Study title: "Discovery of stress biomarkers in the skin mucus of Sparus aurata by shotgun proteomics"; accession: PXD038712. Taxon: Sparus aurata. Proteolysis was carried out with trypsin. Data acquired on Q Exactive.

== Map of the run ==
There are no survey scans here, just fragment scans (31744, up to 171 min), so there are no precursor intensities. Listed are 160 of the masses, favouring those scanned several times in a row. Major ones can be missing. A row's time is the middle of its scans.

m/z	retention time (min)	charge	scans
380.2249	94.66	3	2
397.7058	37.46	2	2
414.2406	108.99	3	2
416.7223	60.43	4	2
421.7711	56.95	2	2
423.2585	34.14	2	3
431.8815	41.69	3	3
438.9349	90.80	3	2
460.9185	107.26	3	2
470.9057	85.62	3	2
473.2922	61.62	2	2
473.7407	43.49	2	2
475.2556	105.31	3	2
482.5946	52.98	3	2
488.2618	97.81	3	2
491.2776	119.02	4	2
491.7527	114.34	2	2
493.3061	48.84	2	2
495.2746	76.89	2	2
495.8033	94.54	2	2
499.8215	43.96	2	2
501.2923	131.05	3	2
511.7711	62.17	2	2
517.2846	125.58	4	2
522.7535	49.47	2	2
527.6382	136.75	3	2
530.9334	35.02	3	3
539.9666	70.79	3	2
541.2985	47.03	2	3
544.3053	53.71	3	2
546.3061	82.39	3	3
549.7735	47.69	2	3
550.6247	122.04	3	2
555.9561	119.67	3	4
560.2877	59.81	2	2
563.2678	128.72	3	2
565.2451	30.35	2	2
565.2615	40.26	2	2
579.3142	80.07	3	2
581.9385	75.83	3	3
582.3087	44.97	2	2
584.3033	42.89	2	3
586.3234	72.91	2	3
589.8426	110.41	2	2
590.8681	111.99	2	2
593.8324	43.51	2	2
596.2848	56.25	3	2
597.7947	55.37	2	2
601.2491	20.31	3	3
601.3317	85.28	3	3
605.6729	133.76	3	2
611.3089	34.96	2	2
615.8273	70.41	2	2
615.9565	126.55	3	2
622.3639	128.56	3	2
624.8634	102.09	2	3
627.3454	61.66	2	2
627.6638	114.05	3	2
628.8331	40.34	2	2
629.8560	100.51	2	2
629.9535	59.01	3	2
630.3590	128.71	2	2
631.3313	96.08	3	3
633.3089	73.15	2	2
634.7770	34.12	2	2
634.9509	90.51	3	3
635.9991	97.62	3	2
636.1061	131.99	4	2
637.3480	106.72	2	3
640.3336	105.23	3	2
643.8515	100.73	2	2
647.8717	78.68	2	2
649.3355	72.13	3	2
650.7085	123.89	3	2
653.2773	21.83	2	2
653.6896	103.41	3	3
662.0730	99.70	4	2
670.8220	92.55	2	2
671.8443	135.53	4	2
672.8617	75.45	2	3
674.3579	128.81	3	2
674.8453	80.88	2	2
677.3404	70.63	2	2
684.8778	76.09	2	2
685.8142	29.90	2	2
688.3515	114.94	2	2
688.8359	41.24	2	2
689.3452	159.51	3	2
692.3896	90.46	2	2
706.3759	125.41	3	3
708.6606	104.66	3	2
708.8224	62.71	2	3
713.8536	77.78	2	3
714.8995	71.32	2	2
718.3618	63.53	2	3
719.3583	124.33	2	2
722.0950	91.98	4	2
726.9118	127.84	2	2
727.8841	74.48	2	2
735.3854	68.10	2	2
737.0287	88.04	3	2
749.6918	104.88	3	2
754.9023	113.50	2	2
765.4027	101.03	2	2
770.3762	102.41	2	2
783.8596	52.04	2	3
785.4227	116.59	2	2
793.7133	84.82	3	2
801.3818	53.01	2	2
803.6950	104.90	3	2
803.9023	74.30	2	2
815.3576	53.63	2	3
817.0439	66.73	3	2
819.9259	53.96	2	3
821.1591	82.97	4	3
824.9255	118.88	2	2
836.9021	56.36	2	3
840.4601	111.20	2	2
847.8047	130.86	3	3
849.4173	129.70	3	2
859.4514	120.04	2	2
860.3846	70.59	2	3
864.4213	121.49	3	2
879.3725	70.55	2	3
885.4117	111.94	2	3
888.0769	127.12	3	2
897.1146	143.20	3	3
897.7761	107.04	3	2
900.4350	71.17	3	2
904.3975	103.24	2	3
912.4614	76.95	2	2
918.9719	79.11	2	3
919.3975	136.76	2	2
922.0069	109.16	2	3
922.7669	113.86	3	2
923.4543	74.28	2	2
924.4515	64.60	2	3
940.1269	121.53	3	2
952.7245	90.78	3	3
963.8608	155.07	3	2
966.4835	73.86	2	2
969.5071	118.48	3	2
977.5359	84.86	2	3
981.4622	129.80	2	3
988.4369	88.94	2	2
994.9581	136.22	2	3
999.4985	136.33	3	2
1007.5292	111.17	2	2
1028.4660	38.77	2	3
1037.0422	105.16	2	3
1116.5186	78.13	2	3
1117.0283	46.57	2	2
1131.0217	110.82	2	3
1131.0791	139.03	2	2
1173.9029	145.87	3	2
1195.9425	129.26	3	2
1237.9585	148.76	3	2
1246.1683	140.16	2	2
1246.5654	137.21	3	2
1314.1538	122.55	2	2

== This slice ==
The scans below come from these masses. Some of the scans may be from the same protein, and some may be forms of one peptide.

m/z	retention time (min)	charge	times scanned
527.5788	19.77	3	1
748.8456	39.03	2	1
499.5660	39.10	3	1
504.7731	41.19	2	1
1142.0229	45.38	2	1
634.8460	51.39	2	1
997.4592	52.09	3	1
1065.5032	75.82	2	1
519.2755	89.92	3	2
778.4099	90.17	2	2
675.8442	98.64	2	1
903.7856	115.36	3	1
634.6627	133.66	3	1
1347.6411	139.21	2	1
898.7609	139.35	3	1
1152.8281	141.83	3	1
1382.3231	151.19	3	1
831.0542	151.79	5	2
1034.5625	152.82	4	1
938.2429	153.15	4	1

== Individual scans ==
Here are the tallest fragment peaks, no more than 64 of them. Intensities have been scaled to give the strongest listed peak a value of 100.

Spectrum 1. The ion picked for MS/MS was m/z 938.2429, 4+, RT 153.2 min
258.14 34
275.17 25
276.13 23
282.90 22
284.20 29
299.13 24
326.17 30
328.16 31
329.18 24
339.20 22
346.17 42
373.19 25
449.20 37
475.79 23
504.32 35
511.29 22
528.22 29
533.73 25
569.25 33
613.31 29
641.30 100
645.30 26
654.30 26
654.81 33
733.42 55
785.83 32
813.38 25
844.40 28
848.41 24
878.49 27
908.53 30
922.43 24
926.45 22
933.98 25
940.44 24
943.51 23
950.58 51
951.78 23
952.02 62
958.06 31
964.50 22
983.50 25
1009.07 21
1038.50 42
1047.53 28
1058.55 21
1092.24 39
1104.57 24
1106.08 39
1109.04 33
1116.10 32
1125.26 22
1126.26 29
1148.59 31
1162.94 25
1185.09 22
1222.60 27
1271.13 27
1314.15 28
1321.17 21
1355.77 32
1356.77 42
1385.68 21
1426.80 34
Fragment ions: y4 = 504.32, b9++ = 533.73, b10++ = 569.25, b12-H2O++ = 645.30, b12++ = 654.30, b12++ iso1 = 654.81, y16++ = 878.49, parent-NH3++++ = 933.98, y17-NH3++ = 943.51, y17++ = 952.02, y20++ = 1116.10, y12 = 1355.77, y12 iso1 = 1356.77, y13 = 1426.80
Call: QQMHLDSPEALGVLNTLFETVAPSSLRPVDMLLK
How sure: 0.90
Source protein: Huntingtin (HTT, A0A671YLK0)

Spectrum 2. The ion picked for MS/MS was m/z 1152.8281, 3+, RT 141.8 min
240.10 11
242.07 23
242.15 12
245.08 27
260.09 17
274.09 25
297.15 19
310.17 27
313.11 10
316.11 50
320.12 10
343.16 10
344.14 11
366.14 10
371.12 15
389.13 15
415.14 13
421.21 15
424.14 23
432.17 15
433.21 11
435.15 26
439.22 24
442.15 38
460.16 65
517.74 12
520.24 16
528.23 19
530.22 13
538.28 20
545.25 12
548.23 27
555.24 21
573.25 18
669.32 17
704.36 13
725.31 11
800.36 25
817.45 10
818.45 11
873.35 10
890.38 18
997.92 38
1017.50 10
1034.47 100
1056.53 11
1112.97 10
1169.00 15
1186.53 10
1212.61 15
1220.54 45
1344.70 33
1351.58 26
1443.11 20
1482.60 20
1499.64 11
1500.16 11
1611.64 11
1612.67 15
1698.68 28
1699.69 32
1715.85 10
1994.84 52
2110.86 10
Fragment ions: b3-H2O = 242.07, int(AIG) = 242.15, int(DE) = 245.08, b3 = 260.09, int(PAQ) = 297.15, y2 = 310.17, int(DEA) = 316.11, int(GFD) = 320.12, int(LND) = 343.16, int(DDI) = 344.14, b4-H2O = 371.12, b4 = 389.13, y3-H2O = 421.21, a5 = 432.17, int(IGFD) = 433.21, int(GFDD) = 435.15, y3 = 439.22, b5-H2O = 442.15, b5 = 460.16, y8++ = 517.74, y4 = 538.28, a6 = 545.25, b6-H2O = 555.24, b6 = 573.25, y5 = 669.32, int(PHMMVE) = 725.31, y6 = 800.36, y17++ = 997.92, y8 = 1034.47, y20++ = 1169.00, y10 = 1220.54, y11 = 1351.58, y14 = 1698.68, y14 iso1 = 1699.69, y17 = 1994.84
Call: GSDEAIGFDDILNDPAQSEMMGEPHMMVEYK
How sure: 0.99
Source protein: Proteasome maturation protein (POMP, A0A671UVY6)

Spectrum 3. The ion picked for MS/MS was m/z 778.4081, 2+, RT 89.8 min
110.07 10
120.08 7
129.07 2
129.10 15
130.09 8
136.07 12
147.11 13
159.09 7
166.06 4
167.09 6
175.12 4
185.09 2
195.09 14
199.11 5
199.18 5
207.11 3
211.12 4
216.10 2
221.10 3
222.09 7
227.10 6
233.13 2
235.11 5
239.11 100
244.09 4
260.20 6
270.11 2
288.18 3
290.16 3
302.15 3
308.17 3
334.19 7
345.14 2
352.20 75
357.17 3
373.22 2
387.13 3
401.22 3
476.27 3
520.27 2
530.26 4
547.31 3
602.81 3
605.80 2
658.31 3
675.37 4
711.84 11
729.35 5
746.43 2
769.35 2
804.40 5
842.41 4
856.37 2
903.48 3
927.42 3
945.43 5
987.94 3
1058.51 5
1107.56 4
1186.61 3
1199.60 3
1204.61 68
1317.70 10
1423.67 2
Fragment ions: imm(H) = 110.07, imm(F) = 120.08, y1-H2O = 129.10, y1-NH3 = 130.09, y1 = 147.11, a2 = 211.12, b2-H2O = 221.10, b2 = 239.11, y2 = 260.20, int(PGF) = 302.15, b3-H2O = 334.19, b3 = 352.20, int(VEQ) = 357.17, int(PGFV) = 401.22, y4 = 476.27, int(PGFVE) = 530.26, y5 = 547.31, y11++ = 602.81, int(PGFVEQ) = 658.31, y6 = 675.37, y7 = 804.40, y8 = 903.48, y10 = 1107.56, y11-H2O = 1186.61, y11 = 1204.61, y12 = 1317.70
Call: THLPGFVEQASELK
How sure: 0.99
Source protein: Peroxiredoxin-5 (PRDX5, G0T336)

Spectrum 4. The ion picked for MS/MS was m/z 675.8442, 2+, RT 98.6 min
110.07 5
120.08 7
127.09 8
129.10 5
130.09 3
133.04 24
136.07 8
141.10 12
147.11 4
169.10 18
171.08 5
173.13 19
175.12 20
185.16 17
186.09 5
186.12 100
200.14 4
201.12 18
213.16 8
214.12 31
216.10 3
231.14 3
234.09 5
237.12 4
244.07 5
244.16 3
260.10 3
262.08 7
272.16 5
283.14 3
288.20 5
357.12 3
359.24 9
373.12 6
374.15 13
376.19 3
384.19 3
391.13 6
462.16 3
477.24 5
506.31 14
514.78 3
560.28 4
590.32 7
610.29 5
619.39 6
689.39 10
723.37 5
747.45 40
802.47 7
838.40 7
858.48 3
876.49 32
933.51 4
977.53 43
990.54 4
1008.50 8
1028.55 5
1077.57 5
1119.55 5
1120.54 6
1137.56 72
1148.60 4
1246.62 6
Fragment ions: imm(F) = 120.08, imm(C(cam)) = 133.04, y1 = 175.12, a2 = 186.12, b2 = 214.12, int(C[+57.0215]T-CO) = 234.09, int(C[+57.0215]T-H2O) = 244.07, int(VC[+57.0215]) = 260.10, int(C[+57.0215]T) = 262.08, y2 = 288.20, b3-NH3 = 357.12, y3 = 359.24, int(C[+57.0215]TE-H2O) = 373.12, b3 = 374.15, int(C[+57.0215]TE) = 391.13, int(C[+57.0215]TEA) = 462.16, y4 = 506.31, y10-H2O++ = 560.28, y5 = 619.39, y7 = 747.45, y8-H2O = 858.48, y8 = 876.49, y9 = 977.53, y10-H2O = 1119.55, y10-NH3 = 1120.54, y10 = 1137.56
Call: NVC[+57.0215]TEAGLFAIR
How sure: 0.99
Source protein: 26S proteasome regulatory subunit 10B (PSMC6, A0A671TVJ8)

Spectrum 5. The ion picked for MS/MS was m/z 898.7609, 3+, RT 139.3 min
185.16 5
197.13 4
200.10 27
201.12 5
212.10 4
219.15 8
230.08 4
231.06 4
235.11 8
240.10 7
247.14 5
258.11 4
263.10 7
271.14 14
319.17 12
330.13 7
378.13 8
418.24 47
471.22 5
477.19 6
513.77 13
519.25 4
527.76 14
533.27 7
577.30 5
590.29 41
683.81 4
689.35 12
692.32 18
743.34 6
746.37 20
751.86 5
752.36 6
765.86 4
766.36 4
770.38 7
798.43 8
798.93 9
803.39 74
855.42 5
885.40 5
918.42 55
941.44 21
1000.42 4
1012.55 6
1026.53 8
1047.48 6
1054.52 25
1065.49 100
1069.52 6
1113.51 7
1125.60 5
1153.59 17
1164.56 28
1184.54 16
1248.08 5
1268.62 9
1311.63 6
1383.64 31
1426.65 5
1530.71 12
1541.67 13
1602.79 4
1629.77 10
Fragment ions: b2 = 200.10, int(FV-CO) = 219.15, int(DGG) = 230.08, int(DD) = 231.06, int(DF-CO) = 235.11, int(FV) = 247.14, int(DF) = 263.10, b3 = 271.14, y3 = 319.17, int(VDD) = 330.13, int(DDF) = 378.13, y4 = 418.24, b9++ = 471.22, int(VDDF) = 477.19, b10-NH3++ = 519.25, b10++ = 527.76, y5 = 533.27, b11++ = 577.30, y6 = 590.29, b13-NH3++ = 683.81, y7 = 689.35, b13++ = 692.32, y8 = 746.37, b7-H2O = 752.36, b14++ = 765.86, b14++ iso1 = 766.36, b7 = 770.38, y9 = 803.39, y10 = 918.42, b9 = 941.44, a10 = 1026.53, y11-H2O = 1047.48, b10 = 1054.52, y11 = 1065.49, b11 = 1153.59, y12 = 1164.56, y24++ = 1248.08, b12 = 1268.62, y13 = 1311.63, b13 = 1383.64, y14 = 1426.65, b14 = 1530.71, y15 = 1541.67, b15 = 1629.77
Call: AQALDRDGNLVDDFVFDGGVGDVGSR
How sure: 0.99
Source protein: L-2-hydroxyglutarate dehydrogenase, mitochondrial (L2HGDH, A0A671X3U8)

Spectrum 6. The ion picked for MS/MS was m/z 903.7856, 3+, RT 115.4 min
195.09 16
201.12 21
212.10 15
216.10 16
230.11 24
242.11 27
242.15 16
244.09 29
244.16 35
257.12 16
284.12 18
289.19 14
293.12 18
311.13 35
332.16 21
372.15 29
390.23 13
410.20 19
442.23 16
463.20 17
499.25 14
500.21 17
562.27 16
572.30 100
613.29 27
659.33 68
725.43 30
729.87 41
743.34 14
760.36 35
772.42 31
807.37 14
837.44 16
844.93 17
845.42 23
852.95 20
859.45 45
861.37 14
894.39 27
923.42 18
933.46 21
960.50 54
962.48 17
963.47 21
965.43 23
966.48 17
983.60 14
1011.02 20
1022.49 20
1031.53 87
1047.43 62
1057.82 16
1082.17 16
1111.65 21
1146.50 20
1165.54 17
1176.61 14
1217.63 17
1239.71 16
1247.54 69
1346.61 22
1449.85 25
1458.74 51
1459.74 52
Fragment ions: y2-NH3 = 201.12, int(TQ-H2O) = 212.10, a2 = 216.10, int(TQ) = 230.11, int(PGS) = 242.11, int(QL) = 242.15, b2 = 244.09, int(QQ) = 257.12, int(PGE) = 284.12, y3 = 289.19, b3 = 372.15, int(EQQL) = 499.25, b4 = 500.21, y6 = 572.30, b5 = 613.29, y7 = 659.33, y16++ = 729.87, b6-NH3 = 743.34, b6 = 760.36, y8 = 772.42, y9 = 859.45, b7 = 923.42, y10 = 960.50, y20-H2O++ = 966.48, b8 = 1022.49, y11 = 1031.53, y13 = 1217.63, y16 = 1458.74, y16 iso1 = 1459.74
Call: NEQQLFYVTQPGSSVATSLSPGEAAK
How sure: 0.99
Source protein: Double-strand break repair protein (MRE11, A0A671WA93)

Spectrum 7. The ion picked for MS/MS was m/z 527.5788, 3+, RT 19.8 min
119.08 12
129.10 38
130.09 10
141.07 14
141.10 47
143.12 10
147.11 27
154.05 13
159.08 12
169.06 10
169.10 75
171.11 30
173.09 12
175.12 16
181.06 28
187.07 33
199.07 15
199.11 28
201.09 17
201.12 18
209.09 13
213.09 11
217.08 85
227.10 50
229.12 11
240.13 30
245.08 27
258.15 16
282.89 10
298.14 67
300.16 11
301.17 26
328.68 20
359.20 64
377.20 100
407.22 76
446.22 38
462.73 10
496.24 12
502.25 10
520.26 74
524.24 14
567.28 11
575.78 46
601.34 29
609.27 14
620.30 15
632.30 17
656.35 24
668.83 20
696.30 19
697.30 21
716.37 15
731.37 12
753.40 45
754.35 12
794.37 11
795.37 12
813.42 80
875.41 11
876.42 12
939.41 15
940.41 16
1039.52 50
Fragment ions: y1 = 175.12, a2 = 217.08, b2 = 245.08, int(EPA) = 298.14, y5++ = 301.17, y3 = 359.20, y7++ = 407.22, y12+++ = 446.22, y8-H2O++ = 462.73, y9++ = 520.26, int(PAEPE) = 524.24, y10-H2O++ = 575.78, y5 = 601.34, y11++ = 620.30, y12++ = 668.83, y6 = 716.37, y7 = 813.42, y9 = 1039.52
Call: DEPAEPEPDNKPSR
How sure: 0.99
Source protein: Huntingtin (HTT, A0A671YLK0)
Probably co-isolated: LGEGEATM[+15.9949]TK/2 at m/z 526.75, with y1 = 147.11, b2 = 171.11, b3 = 300.16, y4 = 496.24, y5 = 567.28, y9 = 939.41

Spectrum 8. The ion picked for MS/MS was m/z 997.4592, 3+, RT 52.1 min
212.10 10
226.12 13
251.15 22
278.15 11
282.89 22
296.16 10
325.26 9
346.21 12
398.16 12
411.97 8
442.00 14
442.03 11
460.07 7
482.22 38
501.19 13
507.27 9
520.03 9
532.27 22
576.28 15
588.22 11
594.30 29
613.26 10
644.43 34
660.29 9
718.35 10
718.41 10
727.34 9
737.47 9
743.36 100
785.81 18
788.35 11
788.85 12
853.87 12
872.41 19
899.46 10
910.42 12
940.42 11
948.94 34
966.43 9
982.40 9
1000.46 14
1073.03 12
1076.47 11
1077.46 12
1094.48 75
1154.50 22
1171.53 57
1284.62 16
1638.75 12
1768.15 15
Fragment ions: int(PN) = 212.10, b2 = 251.15, int(PPT-H2O) = 278.15, int(PPT) = 296.16, y3 = 346.21, int(EPNG) = 398.16, int(PPTAD) = 482.22, int(PSSND) = 501.19, b4 = 507.27, y5 = 532.27, b5-H2O = 576.28, b5 = 594.30, int(PPTADM) = 613.26, y7 = 743.36, b15++ = 788.35, b15++ iso1 = 788.85, b16++ = 853.87, y8 = 872.41, b17++ = 910.42, y18-NH3++ = 940.42, y18++ = 948.94, y9 = 1000.46, b10-H2O = 1076.47, b10-NH3 = 1077.46, b10 = 1094.48, y11-NH3 = 1154.50, y11 = 1171.53, y12 = 1284.62
Call: LHQQSPSSNDPPTADMLGNQEPNGEAQK
How sure: 0.90
Source protein: Huntingtin (HTT, A0A671YLK0)

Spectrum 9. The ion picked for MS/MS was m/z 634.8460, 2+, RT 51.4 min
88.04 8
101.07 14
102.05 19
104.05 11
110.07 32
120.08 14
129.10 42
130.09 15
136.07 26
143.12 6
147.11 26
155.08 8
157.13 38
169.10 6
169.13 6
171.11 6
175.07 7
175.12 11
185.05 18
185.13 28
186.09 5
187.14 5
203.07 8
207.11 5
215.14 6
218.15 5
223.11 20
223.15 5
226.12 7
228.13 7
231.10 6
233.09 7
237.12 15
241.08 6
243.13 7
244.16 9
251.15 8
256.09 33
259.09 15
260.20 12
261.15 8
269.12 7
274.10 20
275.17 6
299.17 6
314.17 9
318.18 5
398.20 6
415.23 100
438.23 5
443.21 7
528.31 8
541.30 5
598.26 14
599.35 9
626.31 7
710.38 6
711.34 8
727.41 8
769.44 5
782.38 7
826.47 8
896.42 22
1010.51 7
Fragment ions: imm(Q) = 101.07, imm(E) = 102.05, y1-H2O = 129.10, y1-NH3 = 130.09, y1 = 147.11, a2 = 157.13, b2 = 185.13, y2 = 261.15, int(PGN) = 269.12, int(VQA) = 299.17, b3 = 314.17, y3 = 318.18, y4-NH3 = 398.20, y4 = 415.23, b4 = 443.21, y5 = 528.31, y6 = 599.35, y7-NH3 = 710.38, y7 = 727.41, y8 = 826.47
Call: ALEEVQAIPGNK
How sure: 0.99
Source protein: Arf-GAP with coiled-coil, ANK repeat and PH domain-containing protein (ACAP1, A0A671W8P3)

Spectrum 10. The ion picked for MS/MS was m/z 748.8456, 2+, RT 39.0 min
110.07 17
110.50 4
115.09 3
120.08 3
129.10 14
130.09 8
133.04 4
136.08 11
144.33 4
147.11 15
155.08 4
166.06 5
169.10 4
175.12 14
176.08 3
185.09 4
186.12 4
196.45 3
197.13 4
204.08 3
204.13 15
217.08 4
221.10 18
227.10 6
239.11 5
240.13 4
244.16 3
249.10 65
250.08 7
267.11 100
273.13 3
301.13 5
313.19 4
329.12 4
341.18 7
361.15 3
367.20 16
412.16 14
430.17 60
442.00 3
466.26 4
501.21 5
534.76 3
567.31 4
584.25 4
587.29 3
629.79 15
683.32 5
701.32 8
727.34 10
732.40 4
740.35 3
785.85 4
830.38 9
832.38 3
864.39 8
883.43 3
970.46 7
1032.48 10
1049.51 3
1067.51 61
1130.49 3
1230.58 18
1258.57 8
Fragment ions: imm(H) = 110.07, y1-H2O = 129.10, y1-NH3 = 130.09, imm(C(cam)) = 133.04, imm(Y) = 136.08, y1 = 147.11, int(PS) = 185.09, y2-H2O = 186.12, y2 = 204.13, a2 = 239.11, b2-H2O = 249.10, b2 = 267.11, int(HY-CO) = 273.13, int(HY) = 301.13, int(PSGV) = 341.18, int(VC[+57.0215]T) = 361.15, y3 = 367.20, b3-H2O = 412.16, b3 = 430.17, y4 = 466.26, int(PSGVC[+57.0215]) = 501.21, y5 = 567.31, y6 = 727.34, y8 = 883.43, y9 = 970.46, y10-H2O = 1049.51, y10 = 1067.51, b10 = 1130.49, y11 = 1230.58
Call: EHYPSGVC[+57.0215]TVYGK
How sure: 0.99
Source protein: F-actin-capping protein subunit alpha (capza1a, A0A671TI53)

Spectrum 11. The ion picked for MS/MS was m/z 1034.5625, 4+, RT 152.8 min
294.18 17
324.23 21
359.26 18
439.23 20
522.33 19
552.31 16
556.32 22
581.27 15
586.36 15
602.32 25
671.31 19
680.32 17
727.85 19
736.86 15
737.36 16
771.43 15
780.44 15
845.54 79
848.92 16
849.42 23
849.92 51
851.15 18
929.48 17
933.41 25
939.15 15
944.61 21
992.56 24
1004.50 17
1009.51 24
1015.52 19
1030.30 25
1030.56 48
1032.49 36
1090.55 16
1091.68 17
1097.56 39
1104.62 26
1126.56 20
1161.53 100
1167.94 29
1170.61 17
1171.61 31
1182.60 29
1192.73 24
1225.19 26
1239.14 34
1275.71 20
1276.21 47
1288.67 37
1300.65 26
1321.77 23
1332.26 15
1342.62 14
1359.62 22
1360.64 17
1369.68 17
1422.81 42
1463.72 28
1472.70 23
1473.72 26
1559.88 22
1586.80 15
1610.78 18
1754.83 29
Fragment ions: int(PIL) = 324.23, y3 = 359.26, y4 = 522.33, b10++ = 581.27, int(PILYV) = 586.36, b12-H2O++ = 671.31, b12++ = 680.32, b13-H2O++ = 727.85, b13++ = 736.86, b13++ iso1 = 737.36, y13-H2O++ = 771.43, y13++ = 780.44, y7 = 845.54, b8 = 933.41, y8 = 944.61, a9 = 1004.50, b28+++ = 1015.52, parent-NH3++++ = 1030.30, parent-NH3++++ iso1 = 1030.56, b9 = 1032.49, b20++ = 1090.55, y9 = 1091.68, b30+++ = 1097.56, y19++ = 1104.62, b10 = 1161.53, b22++ = 1182.60, y10 = 1192.73, y22++ = 1225.19, b23++ = 1239.14, y23++ = 1275.71, y23++ iso1 = 1276.21, b24++ = 1288.67, y11 = 1321.77, y24++ = 1332.26, b12 = 1359.62, y12 = 1422.81, b13 = 1472.70, b13 iso1 = 1473.72, y13 = 1559.88
Call: VMDRPGNYVEPTIITGLAHDALIVHTETFVPILYVLK
How sure: 0.99
Source protein: aldehyde dehydrogenase (NAD(+)) (ALDH7A1, A0A671URL5)

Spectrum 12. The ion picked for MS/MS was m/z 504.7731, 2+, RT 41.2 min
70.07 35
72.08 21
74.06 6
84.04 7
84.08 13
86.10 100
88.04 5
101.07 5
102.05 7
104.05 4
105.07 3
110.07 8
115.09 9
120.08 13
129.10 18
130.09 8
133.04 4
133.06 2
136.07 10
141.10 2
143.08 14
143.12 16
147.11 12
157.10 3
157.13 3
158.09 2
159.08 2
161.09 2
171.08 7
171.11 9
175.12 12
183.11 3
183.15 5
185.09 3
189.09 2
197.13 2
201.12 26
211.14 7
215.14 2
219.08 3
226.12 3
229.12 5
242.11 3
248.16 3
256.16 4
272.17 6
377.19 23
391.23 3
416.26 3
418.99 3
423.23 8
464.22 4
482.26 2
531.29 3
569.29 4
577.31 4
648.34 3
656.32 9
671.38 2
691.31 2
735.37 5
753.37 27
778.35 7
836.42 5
Fragment ions: imm(P) = 70.07, imm(T) = 74.06, imm(K-NH3) = 84.08, imm(L/I) = 86.10, a2 = 115.09, imm(F) = 120.08, y1-H2O = 129.10, y1-NH3 = 130.09, b2 = 143.08, y1 = 147.11, int(PS-CO) = 157.10, int(LP-CO) = 183.15, int(PS) = 185.09, int(LP) = 211.14, y2 = 248.16, b3 = 256.16, y7++ = 377.19, y4 = 482.26, y5 = 569.29, y6 = 656.32, y7 = 753.37
Call: AALPSSSFTK
How sure: 0.99
Source protein: Double-strand break repair protein (MRE11, A0A671WA93)
Probably co-isolated: DLSC[+57.0215]DLQR/2 at m/z 503.73, with y1 = 175.12, b2 = 229.12, y3 = 416.26, y4 = 531.29, y5 = 691.31, y6 = 778.35

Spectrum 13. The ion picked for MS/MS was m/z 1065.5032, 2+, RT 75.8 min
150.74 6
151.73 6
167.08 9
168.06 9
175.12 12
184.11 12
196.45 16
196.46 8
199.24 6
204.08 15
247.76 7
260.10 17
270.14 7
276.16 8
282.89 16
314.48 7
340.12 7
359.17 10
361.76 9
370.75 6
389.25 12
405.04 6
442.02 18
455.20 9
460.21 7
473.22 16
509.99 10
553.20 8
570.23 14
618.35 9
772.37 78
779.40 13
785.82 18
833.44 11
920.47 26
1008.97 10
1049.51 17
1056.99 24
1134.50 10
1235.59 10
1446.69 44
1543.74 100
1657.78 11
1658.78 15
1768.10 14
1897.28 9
Fragment ions: y1 = 175.12, b2 = 260.10, y2 = 276.16, b3 = 359.17, y3 = 389.25, b4-H2O = 455.20, b4 = 473.22, b5-NH3 = 570.23, y5 = 618.35, y13++ = 772.37, y7 = 833.44, y8 = 920.47, y9 = 1049.51, parent-NH3++ = 1056.99, y10 = 1235.59, y12 = 1446.69, y13 = 1543.74, y14 = 1657.78, y14 iso1 = 1658.78
Call: QMVNNPPNWESSQTQLTR
How sure: 0.99
Source protein: poly(ADP-ribose) glycohydrolase (PARG, A0A671Y3X9)

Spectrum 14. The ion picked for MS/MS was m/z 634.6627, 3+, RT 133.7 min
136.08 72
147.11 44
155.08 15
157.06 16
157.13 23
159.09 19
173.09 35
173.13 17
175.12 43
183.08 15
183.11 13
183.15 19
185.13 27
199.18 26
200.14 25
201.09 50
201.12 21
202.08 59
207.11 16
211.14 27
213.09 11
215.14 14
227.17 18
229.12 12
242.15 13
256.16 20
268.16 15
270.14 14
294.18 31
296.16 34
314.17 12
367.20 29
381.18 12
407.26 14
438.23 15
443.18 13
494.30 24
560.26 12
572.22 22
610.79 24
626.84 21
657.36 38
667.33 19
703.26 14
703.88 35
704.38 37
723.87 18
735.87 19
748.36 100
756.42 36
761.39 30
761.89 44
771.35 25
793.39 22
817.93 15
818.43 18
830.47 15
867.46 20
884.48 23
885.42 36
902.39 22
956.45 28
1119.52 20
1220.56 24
Fragment ions: imm(Y) = 136.08, a2 = 173.09, y1 = 175.12, b2-H2O = 183.08, b2 = 201.09, int(ALA) = 256.16, b3-H2O = 296.16, b3 = 314.17, b4-H2O = 367.20, b5-H2O = 438.23, y9++ = 560.26, y10++ = 610.79, y11++ = 667.33, y12++ = 723.87, y6 = 748.36, y7 = 885.42, y8 = 956.45, y9 = 1119.52, y10 = 1220.56
Call: EALAALLTYAHPEEFAR
How sure: 0.99
Source protein: Protein transport protein Sec31A (SEC31B, A0A671XY19)

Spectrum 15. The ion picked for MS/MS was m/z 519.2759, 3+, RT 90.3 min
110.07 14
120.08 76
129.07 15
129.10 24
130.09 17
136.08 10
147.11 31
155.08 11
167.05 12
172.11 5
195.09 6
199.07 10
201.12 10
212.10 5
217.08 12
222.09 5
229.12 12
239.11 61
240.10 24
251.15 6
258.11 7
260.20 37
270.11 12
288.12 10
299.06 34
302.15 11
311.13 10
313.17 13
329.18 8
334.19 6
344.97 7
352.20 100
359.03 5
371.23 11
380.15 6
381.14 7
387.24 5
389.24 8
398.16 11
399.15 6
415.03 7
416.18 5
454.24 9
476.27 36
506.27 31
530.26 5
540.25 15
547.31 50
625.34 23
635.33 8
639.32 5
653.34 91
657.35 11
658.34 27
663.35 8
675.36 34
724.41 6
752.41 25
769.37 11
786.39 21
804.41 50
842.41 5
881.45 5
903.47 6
Same neutral mass as scan 3, at another charge. The peaks in common include that scan's b3, y1, y2, y4, y5, y6, y7 and y8.
Fragment ions: imm(H) = 110.07, imm(F) = 120.08, y1-H2O = 129.10, y1-NH3 = 130.09, y1 = 147.11, int(PG) = 155.08, int(SE-H2O) = 199.07, int(VE-CO) = 201.12, int(SE) = 217.08, int(VE) = 229.12, b2 = 239.11, int(EQ-H2O) = 240.10, int(HL) = 251.15, int(EQ) = 258.11, y2 = 260.20, int(ASE-H2O) = 270.11, int(ASE) = 288.12, int(PGF) = 302.15, y6-H2O++ = 329.18, b3-H2O = 334.19, b3 = 352.20, y3-H2O = 371.23, y3 = 389.24, int(EQAS) = 416.18, y4 = 476.27, b5 = 506.27, int(PGFVE) = 530.26, y5 = 547.31, a6 = 625.34, b6-H2O = 635.33, b6 = 653.34, y6-H2O = 657.35, y6-NH3 = 658.34, y6 = 675.36, a7 = 724.41, b7 = 752.41, y7-H2O = 786.39, y7 = 804.41, b8 = 881.45, y8 = 903.47
Call: THLPGFVEQASELK
How sure: 0.99
Source protein: Peroxiredoxin-5 (PRDX5, G0T336)

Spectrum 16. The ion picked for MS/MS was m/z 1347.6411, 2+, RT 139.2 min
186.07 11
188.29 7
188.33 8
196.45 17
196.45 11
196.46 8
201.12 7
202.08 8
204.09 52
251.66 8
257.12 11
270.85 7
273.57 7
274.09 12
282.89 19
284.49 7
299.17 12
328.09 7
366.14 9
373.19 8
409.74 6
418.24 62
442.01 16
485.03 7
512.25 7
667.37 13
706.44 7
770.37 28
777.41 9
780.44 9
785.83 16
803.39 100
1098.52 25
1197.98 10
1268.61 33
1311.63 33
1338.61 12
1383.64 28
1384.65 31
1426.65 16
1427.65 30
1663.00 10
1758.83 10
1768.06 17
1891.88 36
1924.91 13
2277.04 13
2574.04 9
Same neutral mass as scan 5, in a different charge state and at about the same time. Recurring here: scan 5's b7, b12, b13, y4, y9, y13 and y14.
Fragment ions: y4 = 418.24, b7 = 770.37, y9 = 803.39, y21++ = 1098.52, b12 = 1268.61, y13 = 1311.63, b13 = 1383.64, b13 iso1 = 1384.65, y14 = 1426.65, b16-H2O = 1758.83, b17 = 1891.88, y19 = 1924.91, b22 = 2277.04
Call: AQALDRDGNLVDDFVFDGGVGDVGSR
How sure: 0.60
Source protein: L-2-hydroxyglutarate dehydrogenase, mitochondrial (L2HGDH, A0A671X3U8), if the peptide is right

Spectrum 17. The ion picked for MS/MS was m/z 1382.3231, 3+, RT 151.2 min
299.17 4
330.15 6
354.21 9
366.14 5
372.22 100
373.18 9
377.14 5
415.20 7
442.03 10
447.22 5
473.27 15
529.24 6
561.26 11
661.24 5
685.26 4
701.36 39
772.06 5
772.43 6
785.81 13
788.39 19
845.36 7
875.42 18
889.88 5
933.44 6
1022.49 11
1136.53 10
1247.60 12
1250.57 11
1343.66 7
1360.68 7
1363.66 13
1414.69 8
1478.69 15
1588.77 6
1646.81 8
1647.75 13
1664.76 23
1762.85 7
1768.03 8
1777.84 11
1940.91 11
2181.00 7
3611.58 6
Fragment ions: int(PMT) = 330.15, y4-H2O = 354.21, y4 = 372.22, int(PFQ) = 373.18, int(DFN) = 377.14, int(IWD) = 415.20, b4 = 447.22, y5 = 473.27, int(WDLN) = 529.24, b5 = 561.26, y7 = 701.36, y8 = 788.39, y9 = 875.42, b8 = 933.44, y10 = 1022.49, y11 = 1136.53, b11 = 1247.60, y12 = 1250.57, b12-NH3 = 1343.66, b12 = 1360.68, y13 = 1363.66, b13-NH3 = 1414.69, y14 = 1478.69, b16 = 1646.81, y15 = 1664.76, y16 = 1777.84, y17 = 1940.91
Call: ALDFNPFQSNLLASGANDSEIYIWDLNNFSSPMTPGAK
How sure: 0.99
Source protein: Protein transport protein Sec31A (SEC31B, A0A671XY19)

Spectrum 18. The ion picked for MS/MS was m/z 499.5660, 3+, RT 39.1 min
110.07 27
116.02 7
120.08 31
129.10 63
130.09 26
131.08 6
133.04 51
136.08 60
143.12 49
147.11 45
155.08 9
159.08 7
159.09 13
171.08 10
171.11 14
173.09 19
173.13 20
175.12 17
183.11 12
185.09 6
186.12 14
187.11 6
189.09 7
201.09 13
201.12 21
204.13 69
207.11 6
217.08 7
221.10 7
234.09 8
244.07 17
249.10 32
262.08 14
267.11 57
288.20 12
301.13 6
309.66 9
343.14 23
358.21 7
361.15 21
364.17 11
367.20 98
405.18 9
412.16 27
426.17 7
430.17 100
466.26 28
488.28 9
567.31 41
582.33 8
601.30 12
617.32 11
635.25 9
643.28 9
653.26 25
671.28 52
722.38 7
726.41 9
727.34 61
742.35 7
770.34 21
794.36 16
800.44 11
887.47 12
The same neutral mass as scan 10, at another charge and at about the same time. The peaks in common include that scan's b2, b3, y1, y2, y3, y4, y5 and y6.
Fragment ions: imm(H) = 110.07, y1-H2O = 129.10, y1-NH3 = 130.09, imm(C(cam)) = 133.04, imm(Y) = 136.08, y1 = 147.11, int(TV-CO) = 173.13, int(TV-H2O) = 183.11, int(PS) = 185.09, y2-H2O = 186.12, y2-NH3 = 187.11, int(TV) = 201.12, y2 = 204.13, int(C[+57.0215]T-CO) = 234.09, int(C[+57.0215]T-H2O) = 244.07, b2-H2O = 249.10, int(C[+57.0215]T) = 262.08, b2 = 267.11, int(HY) = 301.13, int(VC[+57.0215]T-H2O) = 343.14, int(VC[+57.0215]T) = 361.15, y6++ = 364.17, y3 = 367.20, int(YPSG) = 405.18, b3-H2O = 412.16, b3 = 430.17, y4 = 466.26, y5 = 567.31, a6 = 643.28, b6-H2O = 653.26, b6 = 671.28, y6 = 727.34, a7 = 742.35, b7 = 770.34
Call: EHYPSGVC[+57.0215]TVYGK
How sure: 0.99
Source protein: F-actin-capping protein subunit alpha (capza1a, A0A671TI53)

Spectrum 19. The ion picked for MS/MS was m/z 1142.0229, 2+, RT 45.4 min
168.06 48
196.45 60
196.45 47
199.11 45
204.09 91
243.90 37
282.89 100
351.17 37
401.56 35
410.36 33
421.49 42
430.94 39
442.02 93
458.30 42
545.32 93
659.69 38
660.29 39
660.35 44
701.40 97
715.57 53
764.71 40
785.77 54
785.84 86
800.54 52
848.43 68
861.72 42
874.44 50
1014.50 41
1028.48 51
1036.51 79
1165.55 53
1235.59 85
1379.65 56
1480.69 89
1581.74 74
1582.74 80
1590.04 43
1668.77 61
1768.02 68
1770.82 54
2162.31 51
Fragment ions: y4 = 458.30, y5 = 545.32, y6 = 660.35, y8 = 848.43, y10 = 1036.51, y11 = 1165.55, y13 = 1379.65, y14 = 1480.69, y15 = 1581.74, y15 iso1 = 1582.74, y16 = 1668.77
Call: NNPTSTSTTDVESTTSDSPTIK
How sure: 0.90
Source protein: Zinc fingers and homeoboxes 3b (ZHX3, A0A671WEV3)

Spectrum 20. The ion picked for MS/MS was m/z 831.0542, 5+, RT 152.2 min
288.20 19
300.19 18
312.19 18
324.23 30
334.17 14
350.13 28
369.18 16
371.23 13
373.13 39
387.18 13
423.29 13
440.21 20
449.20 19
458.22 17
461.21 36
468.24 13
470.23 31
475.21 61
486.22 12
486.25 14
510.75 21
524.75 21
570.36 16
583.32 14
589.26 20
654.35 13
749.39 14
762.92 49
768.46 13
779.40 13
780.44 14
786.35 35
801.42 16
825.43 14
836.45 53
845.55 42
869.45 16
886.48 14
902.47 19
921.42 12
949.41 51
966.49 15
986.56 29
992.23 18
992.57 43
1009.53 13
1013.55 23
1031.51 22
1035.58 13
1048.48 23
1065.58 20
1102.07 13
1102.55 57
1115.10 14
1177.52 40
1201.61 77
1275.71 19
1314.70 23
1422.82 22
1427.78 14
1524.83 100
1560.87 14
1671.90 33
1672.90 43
Relative to scan 11, the neutral mass is about 16.01 Da heavier. Recurring here: scan 11's y7, y12, y13++ and y23++. Moved by the same mass, divided by the ion's charge: scan 11's b8 to 949.41, b9 to 1048.48, b10 to 1177.52, b10++ to 589.26.
Fragment ions: int(PTI) = 312.19, int(PIL) = 324.23, int(VPIL) = 423.29, b8++ = 475.21, b9++ = 524.75, b10++ = 589.26, y13++ = 780.44, b7 = 786.35, y7 = 845.55, a8 = 921.42, b8 = 949.41, y27+++ = 992.23, y27+++ iso1 = 992.57, b9 = 1048.48, b10 = 1177.52, y23++ = 1275.71, y12 = 1422.82
Call: VM[+15.9949]DRPGNYVEPTIITGLAHDALIVHTETFVPILYVLK
How sure: 0.60
Source protein: aldehyde dehydrogenase (NAD(+)) (ALDH7A1, A0A671URL5), if the peptide is right

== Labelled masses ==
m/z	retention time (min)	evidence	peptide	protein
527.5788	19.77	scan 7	DEPAEPEPDNKPSR	HTT
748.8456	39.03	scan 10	EHYPSGVC[+57.0215]TVYGK	capza1a
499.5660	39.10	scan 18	EHYPSGVC[+57.0215]TVYGK	capza1a
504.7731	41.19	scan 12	AALPSSSFTK	MRE11
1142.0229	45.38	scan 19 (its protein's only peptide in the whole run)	NNPTSTSTTDVESTTSDSPTIK	ZHX3 (rests on one peptide)
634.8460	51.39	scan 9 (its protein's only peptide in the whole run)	ALEEVQAIPGNK	ACAP1 (rests on one peptide)
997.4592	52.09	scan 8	LHQQSPSSNDPPTADMLGNQEPNGEAQK	HTT
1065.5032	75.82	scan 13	QMVNNPPNWESSQTQLTR	PARG
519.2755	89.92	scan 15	THLPGFVEQASELK	PRDX5
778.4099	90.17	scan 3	THLPGFVEQASELK	PRDX5
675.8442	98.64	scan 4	NVC[+57.0215]TEAGLFAIR	PSMC6
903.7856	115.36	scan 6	NEQQLFYVTQPGSSVATSLSPGEAAK	MRE11
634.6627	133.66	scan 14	EALAALLTYAHPEEFAR	SEC31B
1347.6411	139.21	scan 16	AQALDRDGNLVDDFVFDGGVGDVGSR (uncertain)	L2HGDH, if the peptide is right
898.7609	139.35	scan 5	AQALDRDGNLVDDFVFDGGVGDVGSR	L2HGDH
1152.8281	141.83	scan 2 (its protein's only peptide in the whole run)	GSDEAIGFDDILNDPAQSEMMGEPHMMVEYK	POMP (rests on one peptide)
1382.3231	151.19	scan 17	ALDFNPFQSNLLASGANDSEIYIWDLNNFSSPMTPGAK	SEC31B
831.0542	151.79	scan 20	VM[+15.9949]DRPGNYVEPTIITGLAHDALIVHTETFVPILYVLK (uncertain)	ALDH7A1, if the peptide is right
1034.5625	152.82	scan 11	VMDRPGNYVEPTIITGLAHDALIVHTETFVPILYVLK	ALDH7A1
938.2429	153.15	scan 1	QQMHLDSPEALGVLNTLFETVAPSSLRPVDMLLK	HTT

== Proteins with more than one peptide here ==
- Scans 1, 7 and 8: 3 peptides of Huntingtin (HTT, A0A671YLK0). These scans cover residues 598-611, 1593-1626 and 1686-1713 of its 3130 residues.
- Scans 6 and 12: 2 peptides of Double-strand break repair protein (MRE11, A0A671WA93). These scans cover residues 256-281 and 651-660 of its 693 residues.
- Scans 14 and 17: 2 peptides of Protein transport protein Sec31A (SEC31B, A0A671XY19). These scans cover residues 128-165 and 653-669 of its 1206 residues.